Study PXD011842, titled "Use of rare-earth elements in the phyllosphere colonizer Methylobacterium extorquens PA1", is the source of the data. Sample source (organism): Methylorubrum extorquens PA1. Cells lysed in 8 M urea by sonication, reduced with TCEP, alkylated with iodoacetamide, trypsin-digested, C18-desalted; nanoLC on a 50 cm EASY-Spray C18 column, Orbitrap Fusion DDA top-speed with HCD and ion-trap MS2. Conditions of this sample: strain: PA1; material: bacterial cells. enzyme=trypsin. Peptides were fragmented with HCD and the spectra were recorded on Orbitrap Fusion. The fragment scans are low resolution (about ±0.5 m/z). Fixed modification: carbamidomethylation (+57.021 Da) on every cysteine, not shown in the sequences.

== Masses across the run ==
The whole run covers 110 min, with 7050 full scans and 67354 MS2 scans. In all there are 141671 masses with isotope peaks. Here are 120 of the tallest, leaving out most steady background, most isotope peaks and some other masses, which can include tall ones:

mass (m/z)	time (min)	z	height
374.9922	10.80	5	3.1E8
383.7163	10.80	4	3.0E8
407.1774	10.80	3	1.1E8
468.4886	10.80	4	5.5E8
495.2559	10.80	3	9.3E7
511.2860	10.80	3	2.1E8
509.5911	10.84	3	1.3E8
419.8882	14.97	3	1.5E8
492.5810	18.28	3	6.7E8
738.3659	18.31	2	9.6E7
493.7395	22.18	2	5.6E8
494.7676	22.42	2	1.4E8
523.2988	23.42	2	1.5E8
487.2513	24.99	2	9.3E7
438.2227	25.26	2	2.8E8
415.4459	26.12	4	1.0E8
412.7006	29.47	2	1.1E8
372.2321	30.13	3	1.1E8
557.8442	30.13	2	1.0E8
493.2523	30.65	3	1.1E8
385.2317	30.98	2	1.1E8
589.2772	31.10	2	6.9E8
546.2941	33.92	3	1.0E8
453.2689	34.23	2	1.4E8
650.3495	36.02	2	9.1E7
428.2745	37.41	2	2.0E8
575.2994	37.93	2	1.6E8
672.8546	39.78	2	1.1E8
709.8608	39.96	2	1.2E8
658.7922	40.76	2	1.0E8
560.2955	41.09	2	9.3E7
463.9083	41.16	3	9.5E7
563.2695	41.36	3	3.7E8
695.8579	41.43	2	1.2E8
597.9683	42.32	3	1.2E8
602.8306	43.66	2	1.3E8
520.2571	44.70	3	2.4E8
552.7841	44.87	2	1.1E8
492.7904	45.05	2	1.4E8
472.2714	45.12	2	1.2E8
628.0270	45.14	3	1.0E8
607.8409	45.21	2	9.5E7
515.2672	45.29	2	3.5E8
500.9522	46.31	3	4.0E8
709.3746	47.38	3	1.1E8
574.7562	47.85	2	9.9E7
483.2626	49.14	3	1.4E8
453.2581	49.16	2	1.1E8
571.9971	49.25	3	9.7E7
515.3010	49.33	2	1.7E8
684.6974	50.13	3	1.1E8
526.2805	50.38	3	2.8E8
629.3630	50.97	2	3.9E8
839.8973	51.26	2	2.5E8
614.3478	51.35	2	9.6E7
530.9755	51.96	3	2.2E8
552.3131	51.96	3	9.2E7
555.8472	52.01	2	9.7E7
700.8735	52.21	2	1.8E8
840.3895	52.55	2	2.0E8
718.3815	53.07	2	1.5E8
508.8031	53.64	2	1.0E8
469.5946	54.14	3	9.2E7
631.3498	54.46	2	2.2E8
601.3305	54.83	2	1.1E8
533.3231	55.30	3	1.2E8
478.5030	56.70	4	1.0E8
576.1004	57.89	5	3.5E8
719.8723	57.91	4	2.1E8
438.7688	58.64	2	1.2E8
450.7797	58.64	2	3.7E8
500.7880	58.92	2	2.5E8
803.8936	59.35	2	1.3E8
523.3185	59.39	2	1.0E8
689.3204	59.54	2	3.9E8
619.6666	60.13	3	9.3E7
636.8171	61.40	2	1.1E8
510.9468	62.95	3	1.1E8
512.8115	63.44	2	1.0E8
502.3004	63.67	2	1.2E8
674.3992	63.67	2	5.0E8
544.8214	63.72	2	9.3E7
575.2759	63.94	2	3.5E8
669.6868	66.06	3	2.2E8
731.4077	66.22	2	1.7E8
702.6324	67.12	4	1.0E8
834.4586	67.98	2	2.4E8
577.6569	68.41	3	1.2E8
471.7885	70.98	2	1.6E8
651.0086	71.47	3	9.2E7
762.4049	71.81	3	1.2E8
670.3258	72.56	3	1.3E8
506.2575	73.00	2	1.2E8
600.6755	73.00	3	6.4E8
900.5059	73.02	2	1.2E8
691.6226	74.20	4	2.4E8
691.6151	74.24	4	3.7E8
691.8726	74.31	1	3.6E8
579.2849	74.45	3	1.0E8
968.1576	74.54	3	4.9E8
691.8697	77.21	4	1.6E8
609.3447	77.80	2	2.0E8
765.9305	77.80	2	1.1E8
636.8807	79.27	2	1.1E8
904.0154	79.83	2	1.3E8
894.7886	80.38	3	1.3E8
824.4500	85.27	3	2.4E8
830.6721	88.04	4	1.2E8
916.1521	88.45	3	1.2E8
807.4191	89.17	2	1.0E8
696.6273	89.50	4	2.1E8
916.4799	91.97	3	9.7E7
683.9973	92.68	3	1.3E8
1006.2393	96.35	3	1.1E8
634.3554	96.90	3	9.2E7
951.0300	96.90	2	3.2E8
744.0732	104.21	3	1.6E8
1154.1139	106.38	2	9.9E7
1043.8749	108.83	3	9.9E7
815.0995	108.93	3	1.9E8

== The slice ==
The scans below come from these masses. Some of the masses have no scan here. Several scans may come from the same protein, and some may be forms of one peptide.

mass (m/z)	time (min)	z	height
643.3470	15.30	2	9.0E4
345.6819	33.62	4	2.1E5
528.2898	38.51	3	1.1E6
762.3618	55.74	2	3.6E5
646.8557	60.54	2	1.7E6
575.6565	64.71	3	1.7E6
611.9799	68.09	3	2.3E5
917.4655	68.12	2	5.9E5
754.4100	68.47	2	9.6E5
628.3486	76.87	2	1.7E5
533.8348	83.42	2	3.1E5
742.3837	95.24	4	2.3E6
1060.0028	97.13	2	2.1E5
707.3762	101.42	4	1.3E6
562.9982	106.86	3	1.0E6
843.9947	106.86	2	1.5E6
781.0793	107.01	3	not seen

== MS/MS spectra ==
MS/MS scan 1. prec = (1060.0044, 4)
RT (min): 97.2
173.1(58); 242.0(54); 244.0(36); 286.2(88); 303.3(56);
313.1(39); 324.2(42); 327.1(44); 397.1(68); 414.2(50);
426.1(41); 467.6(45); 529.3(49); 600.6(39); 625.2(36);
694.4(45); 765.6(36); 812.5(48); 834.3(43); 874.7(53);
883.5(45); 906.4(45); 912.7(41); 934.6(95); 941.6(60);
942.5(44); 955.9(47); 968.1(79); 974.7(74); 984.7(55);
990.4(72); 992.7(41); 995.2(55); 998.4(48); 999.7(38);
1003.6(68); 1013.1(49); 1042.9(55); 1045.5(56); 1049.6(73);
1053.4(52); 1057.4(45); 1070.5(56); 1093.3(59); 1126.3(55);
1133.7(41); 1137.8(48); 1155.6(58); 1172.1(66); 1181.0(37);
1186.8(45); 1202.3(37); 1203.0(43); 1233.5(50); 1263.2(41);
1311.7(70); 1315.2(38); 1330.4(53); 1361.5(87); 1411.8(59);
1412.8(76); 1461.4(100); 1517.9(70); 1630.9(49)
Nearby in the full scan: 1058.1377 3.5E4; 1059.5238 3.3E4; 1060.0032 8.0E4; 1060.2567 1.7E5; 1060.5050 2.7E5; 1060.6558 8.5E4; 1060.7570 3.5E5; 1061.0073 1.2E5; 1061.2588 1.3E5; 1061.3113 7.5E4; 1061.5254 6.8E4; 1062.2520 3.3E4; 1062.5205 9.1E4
Likeliest peptide: not identified

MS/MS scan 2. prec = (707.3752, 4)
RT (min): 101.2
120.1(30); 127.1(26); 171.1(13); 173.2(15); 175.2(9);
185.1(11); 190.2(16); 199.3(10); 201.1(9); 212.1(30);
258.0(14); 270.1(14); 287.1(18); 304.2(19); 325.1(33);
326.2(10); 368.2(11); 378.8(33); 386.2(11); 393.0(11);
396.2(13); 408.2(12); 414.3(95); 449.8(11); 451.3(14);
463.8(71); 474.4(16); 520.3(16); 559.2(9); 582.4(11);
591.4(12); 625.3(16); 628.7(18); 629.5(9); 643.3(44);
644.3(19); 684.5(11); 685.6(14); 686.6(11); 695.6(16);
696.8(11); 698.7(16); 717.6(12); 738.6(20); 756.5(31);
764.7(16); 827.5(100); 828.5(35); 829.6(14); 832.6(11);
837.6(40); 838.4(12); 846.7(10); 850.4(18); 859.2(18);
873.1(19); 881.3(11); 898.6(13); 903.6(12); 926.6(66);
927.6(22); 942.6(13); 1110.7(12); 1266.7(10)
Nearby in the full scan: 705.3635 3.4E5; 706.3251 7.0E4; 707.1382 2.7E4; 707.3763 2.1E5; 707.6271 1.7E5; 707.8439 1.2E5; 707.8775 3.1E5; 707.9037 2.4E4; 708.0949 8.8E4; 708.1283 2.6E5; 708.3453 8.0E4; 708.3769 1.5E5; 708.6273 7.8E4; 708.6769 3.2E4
Likeliest peptide: no confident match

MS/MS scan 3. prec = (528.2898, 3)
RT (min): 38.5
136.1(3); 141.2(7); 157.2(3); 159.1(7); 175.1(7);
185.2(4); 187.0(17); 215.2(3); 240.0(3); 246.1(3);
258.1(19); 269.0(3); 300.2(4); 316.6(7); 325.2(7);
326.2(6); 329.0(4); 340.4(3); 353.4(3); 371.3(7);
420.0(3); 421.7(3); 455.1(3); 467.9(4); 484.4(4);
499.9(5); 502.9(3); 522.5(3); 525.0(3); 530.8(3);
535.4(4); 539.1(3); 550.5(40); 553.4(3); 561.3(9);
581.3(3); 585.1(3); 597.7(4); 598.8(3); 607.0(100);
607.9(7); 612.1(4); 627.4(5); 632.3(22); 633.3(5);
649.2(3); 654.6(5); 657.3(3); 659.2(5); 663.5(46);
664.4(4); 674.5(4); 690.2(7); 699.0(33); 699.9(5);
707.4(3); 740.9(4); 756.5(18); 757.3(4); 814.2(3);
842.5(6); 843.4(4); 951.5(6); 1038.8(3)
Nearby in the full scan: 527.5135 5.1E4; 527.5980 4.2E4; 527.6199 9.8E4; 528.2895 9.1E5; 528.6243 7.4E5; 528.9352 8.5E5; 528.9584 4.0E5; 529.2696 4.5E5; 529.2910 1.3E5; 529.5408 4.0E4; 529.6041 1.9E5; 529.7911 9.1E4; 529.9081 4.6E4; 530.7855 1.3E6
Likeliest peptide: ADALITRPIPSSGER
Probability: 99%
Close rivals: none
Labelled peaks: 175.1 = y1 | 535.4 = y5 | 632.3 = y6 | 842.5 = y8 | 499.9 = y9++ | 550.5 = y10++ | 607.0 = y11++ | 663.5 = y12++ | 699.0 = y13++ | 756.5 = y14++ | 187.0 = b2 | 258.1 = b3 | 951.5 = b9 | 525.0 = b10++ | 159.1 = a2 | 633.3 = y6 iso1 | 843.4 = y8 iso1

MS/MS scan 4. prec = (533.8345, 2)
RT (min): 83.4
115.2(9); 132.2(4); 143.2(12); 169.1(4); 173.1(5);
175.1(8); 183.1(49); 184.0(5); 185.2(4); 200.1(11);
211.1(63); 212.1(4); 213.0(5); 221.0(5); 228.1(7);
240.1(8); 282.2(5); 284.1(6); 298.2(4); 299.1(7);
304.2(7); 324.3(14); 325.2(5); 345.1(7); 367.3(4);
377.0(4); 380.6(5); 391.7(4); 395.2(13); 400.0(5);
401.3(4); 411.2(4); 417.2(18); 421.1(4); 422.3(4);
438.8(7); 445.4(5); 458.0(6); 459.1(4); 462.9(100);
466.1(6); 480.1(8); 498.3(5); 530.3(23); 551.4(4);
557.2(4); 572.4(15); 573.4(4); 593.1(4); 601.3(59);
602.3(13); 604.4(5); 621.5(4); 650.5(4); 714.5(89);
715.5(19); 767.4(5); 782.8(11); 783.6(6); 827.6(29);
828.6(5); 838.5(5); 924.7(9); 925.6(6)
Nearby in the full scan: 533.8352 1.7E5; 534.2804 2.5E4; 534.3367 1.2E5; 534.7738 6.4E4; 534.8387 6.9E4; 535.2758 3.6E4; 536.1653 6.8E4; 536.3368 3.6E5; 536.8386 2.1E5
Likeliest peptide: AAPLLALLER
Probability: 99%
Close rivals: none
Labelled peaks: 175.1 = y1 | 304.2 = y2 | 417.2 = y3 | 530.3 = y4 | 601.3 = y5 | 714.5 = y6 | 827.6 = y7 | 924.7 = y8 | 462.9 = y8++ | 143.2 = b2 | 240.1 = b3 | 650.5 = b7 | 115.2 = a2 | 602.3 = y5 iso1 | 715.5 = y6 iso1 | 828.6 = y7 iso1 | 925.6 = y8 iso1

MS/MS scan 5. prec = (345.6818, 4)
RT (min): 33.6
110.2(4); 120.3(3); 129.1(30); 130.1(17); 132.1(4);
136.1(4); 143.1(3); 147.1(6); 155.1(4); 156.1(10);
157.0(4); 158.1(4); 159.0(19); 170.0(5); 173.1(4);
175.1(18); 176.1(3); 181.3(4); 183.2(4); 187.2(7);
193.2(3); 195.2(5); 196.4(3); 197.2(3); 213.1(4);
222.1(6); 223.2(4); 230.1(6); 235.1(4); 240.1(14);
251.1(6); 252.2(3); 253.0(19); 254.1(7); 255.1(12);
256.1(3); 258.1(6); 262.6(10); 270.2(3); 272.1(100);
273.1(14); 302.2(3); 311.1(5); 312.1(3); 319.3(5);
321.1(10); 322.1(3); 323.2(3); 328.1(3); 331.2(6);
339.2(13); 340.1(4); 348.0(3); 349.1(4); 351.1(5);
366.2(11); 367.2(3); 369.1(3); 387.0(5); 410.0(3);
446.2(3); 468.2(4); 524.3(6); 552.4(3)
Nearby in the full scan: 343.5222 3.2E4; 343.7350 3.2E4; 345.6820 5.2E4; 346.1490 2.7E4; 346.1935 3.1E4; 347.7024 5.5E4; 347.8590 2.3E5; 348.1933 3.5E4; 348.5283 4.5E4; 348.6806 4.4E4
Likeliest peptide: EKVEAWIHDPR
Probability: 99%
Close rivals: none
Labelled peaks: 175.1 = y1 | 272.1 = y2 | 524.3 = y4 | 262.6 = y4++ | 258.1 = b2 | 255.1 = y2-NH3 | 240.1 = b2-H2O | 339.2 = b3-H2O | 159.0 = W immonium

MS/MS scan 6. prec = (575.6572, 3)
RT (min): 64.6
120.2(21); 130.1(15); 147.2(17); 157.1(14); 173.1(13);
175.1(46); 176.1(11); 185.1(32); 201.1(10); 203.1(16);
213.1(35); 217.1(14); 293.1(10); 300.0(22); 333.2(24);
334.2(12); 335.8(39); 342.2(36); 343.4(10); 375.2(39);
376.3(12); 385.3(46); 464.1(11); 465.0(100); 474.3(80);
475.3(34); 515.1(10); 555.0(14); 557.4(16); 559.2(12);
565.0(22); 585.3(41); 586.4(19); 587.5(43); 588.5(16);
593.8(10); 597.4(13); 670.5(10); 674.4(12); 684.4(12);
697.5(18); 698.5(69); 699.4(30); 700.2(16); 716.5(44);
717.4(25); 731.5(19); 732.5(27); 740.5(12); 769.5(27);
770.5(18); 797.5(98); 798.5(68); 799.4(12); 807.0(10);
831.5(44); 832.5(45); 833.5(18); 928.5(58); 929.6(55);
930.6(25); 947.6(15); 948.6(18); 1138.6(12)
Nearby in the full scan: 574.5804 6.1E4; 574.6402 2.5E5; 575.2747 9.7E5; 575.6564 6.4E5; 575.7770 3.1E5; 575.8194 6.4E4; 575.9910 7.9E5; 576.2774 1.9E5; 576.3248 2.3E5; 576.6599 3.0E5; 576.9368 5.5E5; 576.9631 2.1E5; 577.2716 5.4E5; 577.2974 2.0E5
Likeliest peptide: LAERDIVPDEIVSIR
Probability: 99%
Close rivals: none
Labelled peaks: 175.1 = y1 | 375.2 = y3 | 474.3 = y4 | 587.5 = y5 | 716.5 = y6 | 831.5 = y7 | 928.5 = y8 | 465.0 = y8++ | 185.1 = b2 | 585.3 = b5 | 293.1 = b5++ | 698.5 = b6 | 797.5 = b7 | 1138.6 = b10 | 697.5 = y12-H2O++ | 557.4 = a5 | 157.1 = a2 or y1-H2O | 376.3 = y3 iso1 | 475.3 = y4 iso1 | 586.4 = b5 iso1 | 588.5 = y5 iso1 | 699.4 = b6 iso1 | 717.4 = y6 iso1

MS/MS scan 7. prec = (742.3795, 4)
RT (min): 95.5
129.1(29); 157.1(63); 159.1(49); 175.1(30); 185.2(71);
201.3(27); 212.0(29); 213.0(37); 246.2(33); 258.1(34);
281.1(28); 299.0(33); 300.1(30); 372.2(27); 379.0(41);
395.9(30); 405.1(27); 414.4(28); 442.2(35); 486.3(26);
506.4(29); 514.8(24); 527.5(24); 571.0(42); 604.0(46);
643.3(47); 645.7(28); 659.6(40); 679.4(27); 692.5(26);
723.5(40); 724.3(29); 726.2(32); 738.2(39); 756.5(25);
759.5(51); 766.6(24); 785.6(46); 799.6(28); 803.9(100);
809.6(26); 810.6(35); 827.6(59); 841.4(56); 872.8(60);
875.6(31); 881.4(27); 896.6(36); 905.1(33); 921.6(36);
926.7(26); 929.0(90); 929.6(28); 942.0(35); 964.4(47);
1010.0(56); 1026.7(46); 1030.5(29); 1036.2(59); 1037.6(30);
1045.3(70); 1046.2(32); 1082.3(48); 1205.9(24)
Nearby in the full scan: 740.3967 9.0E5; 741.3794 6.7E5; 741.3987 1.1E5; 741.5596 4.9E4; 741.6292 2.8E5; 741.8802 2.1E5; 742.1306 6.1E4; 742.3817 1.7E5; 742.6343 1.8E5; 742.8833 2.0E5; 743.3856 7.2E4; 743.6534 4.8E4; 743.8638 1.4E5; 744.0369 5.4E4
Likeliest peptide: none found

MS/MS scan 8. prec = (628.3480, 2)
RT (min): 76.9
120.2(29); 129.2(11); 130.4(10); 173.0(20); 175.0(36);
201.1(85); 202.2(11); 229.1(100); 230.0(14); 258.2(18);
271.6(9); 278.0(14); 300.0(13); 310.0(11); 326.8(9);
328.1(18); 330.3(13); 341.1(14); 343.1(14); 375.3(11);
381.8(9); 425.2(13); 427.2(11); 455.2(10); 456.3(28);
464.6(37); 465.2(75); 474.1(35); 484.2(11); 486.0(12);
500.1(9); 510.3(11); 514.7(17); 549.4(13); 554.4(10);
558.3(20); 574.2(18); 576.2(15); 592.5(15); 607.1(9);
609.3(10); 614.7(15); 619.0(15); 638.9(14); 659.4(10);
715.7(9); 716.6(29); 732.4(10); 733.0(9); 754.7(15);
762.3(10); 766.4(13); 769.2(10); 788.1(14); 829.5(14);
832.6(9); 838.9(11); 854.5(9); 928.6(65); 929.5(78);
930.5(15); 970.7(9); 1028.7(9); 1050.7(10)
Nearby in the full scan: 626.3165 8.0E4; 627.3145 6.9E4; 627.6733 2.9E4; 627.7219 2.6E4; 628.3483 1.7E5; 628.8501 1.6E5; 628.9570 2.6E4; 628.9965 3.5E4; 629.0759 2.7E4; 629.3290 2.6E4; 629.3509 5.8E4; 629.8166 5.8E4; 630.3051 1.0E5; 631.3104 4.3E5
Relative to scan 6, this peptide measures about 469.27 Da lighter. The peaks in common include that scan's y1, y3, y4, y6, y8 and y8++. Shifted by that mass: scan 6's b6 to 229.1 (b2 here), b7 to 328.1 (b3 here).
Likeliest peptide: DIVPDEIVSIR
Probability: 99%
Close rivals: none
Labelled peaks: 175.0 = y1 | 375.3 = y3 | 474.1 = y4 | 716.6 = y6 | 928.6 = y8 | 465.2 = y8++ | 229.1 = b2 | 328.1 = b3 | 425.2 = b4 | 310.0 = b3-H2O | 201.1 = a2 | 300.0 = a3

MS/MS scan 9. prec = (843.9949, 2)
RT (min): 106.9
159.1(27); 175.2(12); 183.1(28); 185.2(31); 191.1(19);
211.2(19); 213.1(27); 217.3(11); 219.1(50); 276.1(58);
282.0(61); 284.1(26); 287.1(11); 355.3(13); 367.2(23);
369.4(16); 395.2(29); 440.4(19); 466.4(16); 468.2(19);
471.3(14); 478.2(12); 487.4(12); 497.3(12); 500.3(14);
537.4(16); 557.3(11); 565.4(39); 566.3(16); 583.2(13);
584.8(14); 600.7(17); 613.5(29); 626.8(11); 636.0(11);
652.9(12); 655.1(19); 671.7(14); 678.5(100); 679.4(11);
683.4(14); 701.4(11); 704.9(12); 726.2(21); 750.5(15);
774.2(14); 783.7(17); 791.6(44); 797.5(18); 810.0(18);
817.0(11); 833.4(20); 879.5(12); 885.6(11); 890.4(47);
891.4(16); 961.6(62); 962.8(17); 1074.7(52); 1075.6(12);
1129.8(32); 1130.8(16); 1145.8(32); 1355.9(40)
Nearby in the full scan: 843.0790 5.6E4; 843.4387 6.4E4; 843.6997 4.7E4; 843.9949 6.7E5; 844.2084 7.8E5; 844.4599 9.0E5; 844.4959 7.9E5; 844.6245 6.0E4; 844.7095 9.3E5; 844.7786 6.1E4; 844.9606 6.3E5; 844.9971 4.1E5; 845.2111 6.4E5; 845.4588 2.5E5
Likeliest peptide: AFIPLAIAVLTVSDTR
Probability: 99%
Close rivals: none
Labelled peaks: 175.2 = y1 | 276.1 = y2 | 478.2 = y4 | 678.5 = y6 | 791.6 = y7 | 890.4 = y8 | 961.6 = y9 | 1074.7 = y10 | 1145.8 = y11 | 1355.9 = y13 | 219.1 = b2 | 613.5 = b6 | 797.5 = b8 | 191.1 = a2 | 679.4 = y6 iso1 | 891.4 = y8 iso1 | 962.8 = y9 iso1 | 1075.6 = y10 iso1

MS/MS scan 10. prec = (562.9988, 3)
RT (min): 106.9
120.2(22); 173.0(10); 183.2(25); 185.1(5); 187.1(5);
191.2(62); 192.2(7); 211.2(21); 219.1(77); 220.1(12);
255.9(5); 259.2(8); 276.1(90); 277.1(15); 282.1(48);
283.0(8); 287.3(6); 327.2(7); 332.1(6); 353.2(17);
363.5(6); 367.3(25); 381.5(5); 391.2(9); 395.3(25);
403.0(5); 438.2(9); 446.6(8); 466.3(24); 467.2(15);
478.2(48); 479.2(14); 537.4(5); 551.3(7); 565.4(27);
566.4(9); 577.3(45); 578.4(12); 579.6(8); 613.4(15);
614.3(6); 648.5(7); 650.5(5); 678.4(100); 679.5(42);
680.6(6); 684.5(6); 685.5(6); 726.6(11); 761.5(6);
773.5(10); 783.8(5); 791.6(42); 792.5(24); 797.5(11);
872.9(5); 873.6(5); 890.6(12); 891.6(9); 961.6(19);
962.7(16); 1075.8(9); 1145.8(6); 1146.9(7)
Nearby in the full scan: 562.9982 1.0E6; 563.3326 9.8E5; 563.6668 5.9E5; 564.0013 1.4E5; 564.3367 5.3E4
The same neutral mass as scan 9, at another charge and at about the same time. Shared peaks include that scan's b8, y2, y4, y6, y7, y8, y9 and y11.
Likeliest peptide: AFIPLAIAVLTVSDTR
Probability: 99%
Close rivals: none
Labelled peaks: 276.1 = y2 | 391.2 = y3 | 478.2 = y4 | 577.3 = y5 | 678.4 = y6 | 791.6 = y7 | 890.6 = y8 | 961.6 = y9 | 1145.8 = y11 | 219.1 = b2 | 332.1 = b3 | 613.4 = b6 | 726.6 = b7 | 797.5 = b8 | 259.2 = y2-NH3 | 773.5 = y7-H2O | 191.2 = a2 | 120.2 = F immonium | 479.2 = y4 iso1 | 578.4 = y5 iso1 | 614.3 = b6 iso1 | 679.5 = y6 iso1 | 792.5 = y7 iso1

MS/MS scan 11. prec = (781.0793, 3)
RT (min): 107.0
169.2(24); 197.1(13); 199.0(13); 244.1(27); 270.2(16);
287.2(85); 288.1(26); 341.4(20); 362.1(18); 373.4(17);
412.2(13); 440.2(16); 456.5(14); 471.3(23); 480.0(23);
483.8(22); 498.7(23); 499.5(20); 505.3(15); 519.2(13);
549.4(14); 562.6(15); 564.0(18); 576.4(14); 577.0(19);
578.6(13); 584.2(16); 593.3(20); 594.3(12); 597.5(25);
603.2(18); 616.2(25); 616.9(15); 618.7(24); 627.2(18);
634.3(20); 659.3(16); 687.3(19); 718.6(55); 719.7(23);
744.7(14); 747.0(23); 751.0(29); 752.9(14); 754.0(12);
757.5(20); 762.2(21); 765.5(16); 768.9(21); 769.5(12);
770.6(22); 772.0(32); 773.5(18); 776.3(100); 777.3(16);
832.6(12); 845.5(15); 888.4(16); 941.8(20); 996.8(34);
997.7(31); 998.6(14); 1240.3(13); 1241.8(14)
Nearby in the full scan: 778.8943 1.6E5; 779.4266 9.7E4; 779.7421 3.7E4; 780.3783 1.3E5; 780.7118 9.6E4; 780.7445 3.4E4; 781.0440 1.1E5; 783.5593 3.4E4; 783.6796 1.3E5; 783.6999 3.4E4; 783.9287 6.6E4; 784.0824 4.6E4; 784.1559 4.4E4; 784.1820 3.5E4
Likeliest peptide: no reliable match

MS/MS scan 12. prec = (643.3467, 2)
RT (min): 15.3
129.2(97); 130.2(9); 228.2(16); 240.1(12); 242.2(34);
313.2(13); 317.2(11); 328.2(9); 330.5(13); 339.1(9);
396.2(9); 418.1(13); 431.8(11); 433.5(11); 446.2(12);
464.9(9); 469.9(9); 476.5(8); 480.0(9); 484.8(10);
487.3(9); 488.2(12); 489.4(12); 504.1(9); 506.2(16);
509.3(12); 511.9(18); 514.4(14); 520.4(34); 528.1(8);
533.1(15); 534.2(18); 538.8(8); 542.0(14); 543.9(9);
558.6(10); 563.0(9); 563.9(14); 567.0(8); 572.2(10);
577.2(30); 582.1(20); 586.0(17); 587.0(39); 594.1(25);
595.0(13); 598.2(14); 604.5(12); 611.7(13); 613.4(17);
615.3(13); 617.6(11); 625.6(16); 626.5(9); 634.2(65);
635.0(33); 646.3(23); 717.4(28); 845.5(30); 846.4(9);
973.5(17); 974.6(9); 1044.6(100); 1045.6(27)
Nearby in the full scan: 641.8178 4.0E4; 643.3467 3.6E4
Likeliest peptide: IKAQQAAEEAAR
Probability: 50%
Close rivals: LKAQQAAEEAAR [50%]
Labelled peaks under the best match: 317.2 = y3 | 446.2 = y4 | 646.3 = y6 | 717.4 = y7 | 845.5 = y8 | 973.5 = y9 | 487.3 = y9++ | 1044.6 = y10 | 587.0 = y11++ | 242.2 = b2 | 313.2 = b3 | 228.2 = y2-H2O | 476.5 = b9-H2O++ | 634.2 = prec-H2O++ | 846.4 = y8 iso1 | 974.6 = y9 iso1 | 1045.6 = y10 iso1

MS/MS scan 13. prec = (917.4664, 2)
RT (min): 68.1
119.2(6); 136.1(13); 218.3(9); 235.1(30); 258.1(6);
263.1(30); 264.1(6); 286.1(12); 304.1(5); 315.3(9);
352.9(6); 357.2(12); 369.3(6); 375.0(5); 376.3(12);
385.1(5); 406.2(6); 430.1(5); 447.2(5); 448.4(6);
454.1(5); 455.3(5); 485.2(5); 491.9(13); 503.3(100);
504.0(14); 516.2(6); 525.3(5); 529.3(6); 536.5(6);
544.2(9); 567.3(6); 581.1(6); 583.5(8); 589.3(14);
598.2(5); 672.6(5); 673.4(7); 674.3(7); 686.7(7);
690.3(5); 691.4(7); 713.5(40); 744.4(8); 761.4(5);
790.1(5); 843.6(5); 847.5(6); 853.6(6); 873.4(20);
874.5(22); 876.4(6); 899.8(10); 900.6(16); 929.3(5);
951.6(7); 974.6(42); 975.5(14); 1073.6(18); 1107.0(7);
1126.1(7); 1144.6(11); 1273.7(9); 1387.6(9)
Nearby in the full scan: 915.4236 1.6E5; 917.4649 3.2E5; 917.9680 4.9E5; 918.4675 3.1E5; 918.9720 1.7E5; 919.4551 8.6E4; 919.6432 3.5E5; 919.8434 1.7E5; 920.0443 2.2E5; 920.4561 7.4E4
Likeliest peptide: YVLANEAVTCPIPGMAK
Probability: 99%
Close rivals: none
Labelled peaks: 218.3 = y2 | 406.2 = y4 | 503.3 = y5 | 713.5 = y7 | 873.4 = y8 | 974.6 = y9 | 1073.6 = y10 | 1144.6 = y11 | 1273.7 = y12 | 1387.6 = y13 | 263.1 = b2 | 376.3 = b3 | 447.2 = b4 | 690.3 = b6 | 761.4 = b7 | 485.2 = y5-H2O | 544.2 = b5-NH3 | 673.4 = b6-NH3 | 744.4 = b7-NH3 | 843.6 = b8-NH3 | 235.1 = a2 | 975.5 = y9 iso1

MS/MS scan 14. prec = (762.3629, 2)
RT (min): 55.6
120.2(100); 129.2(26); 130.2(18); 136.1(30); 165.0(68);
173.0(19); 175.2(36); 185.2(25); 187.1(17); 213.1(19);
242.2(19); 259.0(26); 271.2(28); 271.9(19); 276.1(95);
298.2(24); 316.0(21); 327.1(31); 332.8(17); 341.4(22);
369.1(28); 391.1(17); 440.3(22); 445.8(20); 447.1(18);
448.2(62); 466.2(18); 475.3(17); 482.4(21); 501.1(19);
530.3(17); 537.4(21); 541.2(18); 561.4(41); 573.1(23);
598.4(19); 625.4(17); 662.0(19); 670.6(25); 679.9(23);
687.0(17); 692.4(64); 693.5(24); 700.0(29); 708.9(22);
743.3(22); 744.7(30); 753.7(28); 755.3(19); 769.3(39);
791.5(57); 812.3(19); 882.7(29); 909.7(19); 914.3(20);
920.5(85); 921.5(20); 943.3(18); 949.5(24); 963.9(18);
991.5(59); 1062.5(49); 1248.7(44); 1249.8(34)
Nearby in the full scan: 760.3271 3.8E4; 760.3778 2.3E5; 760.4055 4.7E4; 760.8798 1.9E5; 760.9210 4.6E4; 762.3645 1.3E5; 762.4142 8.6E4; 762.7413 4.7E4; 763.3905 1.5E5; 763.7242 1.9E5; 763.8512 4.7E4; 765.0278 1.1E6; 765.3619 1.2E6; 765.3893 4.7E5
Likeliest peptide: FQGEAAEVMLGSER
Probability: 99%
Close rivals: none
Labelled peaks: 175.2 = y1 | 391.1 = y3 | 448.2 = y4 | 561.4 = y5 | 692.4 = y6 | 791.5 = y7 | 920.5 = y8 | 991.5 = y9 | 1062.5 = y10 | 1248.7 = y12 | 276.1 = b2 | 259.0 = b2-NH3 | 316.0 = b3-NH3 | 693.5 = y6 iso1 | 921.5 = y8 iso1 | 1249.8 = y12 iso1

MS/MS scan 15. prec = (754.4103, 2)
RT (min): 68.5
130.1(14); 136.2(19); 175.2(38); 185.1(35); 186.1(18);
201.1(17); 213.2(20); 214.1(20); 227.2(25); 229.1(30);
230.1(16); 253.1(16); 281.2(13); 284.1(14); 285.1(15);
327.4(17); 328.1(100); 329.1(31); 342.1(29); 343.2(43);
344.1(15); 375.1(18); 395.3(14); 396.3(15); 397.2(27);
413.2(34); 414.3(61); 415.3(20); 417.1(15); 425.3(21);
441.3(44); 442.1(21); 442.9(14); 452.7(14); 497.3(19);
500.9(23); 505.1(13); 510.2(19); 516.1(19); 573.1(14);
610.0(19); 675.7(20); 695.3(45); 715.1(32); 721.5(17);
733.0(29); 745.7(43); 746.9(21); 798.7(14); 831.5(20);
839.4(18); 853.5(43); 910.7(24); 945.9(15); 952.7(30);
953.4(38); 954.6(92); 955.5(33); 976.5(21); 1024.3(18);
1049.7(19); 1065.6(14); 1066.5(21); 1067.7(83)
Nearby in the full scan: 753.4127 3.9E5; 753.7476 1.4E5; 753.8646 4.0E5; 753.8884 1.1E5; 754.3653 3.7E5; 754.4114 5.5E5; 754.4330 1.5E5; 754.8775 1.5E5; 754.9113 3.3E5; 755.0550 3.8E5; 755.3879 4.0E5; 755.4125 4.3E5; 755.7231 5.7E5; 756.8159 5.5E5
Likeliest peptide: IDVILTTGGTGFTGR
Probability: 95%
Close rivals: none
Labelled peaks: 175.2 = y1 | 695.3 = y7 | 853.5 = y9 | 954.6 = y10 | 1067.7 = y11 | 229.1 = b2 | 328.1 = b3 | 441.3 = b4 | 201.1 = a2 | 745.7 = prec-H2O++ | 955.5 = y10 iso1

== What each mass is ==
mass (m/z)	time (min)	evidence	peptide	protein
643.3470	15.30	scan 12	IKAQQAAEEAAR (I or L uncertain)	AsmA family protein (A0AAX3WFV3)
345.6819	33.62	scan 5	EKVEAWIHDPR	moaB
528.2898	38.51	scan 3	ADALITRPIPSSGER	Aldo/keto reductase (A0AAX3WBW0)
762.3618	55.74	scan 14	FQGEAAEVMLGSER	pth
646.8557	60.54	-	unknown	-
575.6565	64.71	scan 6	LAERDIVPDEIVSIR	moaB
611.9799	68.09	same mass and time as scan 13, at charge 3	YVLANEAVTCPIPGMAK	Aldo/keto reductase (A0AAX3WBW0)
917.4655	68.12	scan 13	YVLANEAVTCPIPGMAK	Aldo/keto reductase (A0AAX3WBW0)
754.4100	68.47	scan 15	IDVILTTGGTGFTGR	moaB
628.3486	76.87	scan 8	DIVPDEIVSIR	moaB
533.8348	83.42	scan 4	AAPLLALLER	AsmA family protein (A0AAX3WFV3)
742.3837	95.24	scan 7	unknown	-
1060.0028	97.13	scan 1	unknown	-
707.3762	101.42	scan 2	unknown	-
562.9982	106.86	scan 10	AFIPLAIAVLTVSDTR	moaB
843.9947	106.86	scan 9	AFIPLAIAVLTVSDTR	moaB
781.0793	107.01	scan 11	unknown	-

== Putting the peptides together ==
- Scans 3 and 13: 2 peptides of Aldo/keto reductase (KEC54_21775, A0AAX3WBW0, Methylorubrum extorquens). These scans cover residues 35-49 and 262-278 of its 309 residues.
- Scans 4 and 12: 2 peptides of AsmA family protein (KEC54_01355, A0AAX3WFV3, Methylorubrum extorquens). These scans cover residues 582-591 and 1126-1137 of its 1175 residues.
- Scans 5, 6, 8, 9, 10 and 15: 5 peptides of Molybdenum cofactor biosynthesis protein B (moaB, A0AAX3WHF0, Methylorubrum extorquens). These scans cover residues 9-24 and 46-86 of its 185 residues.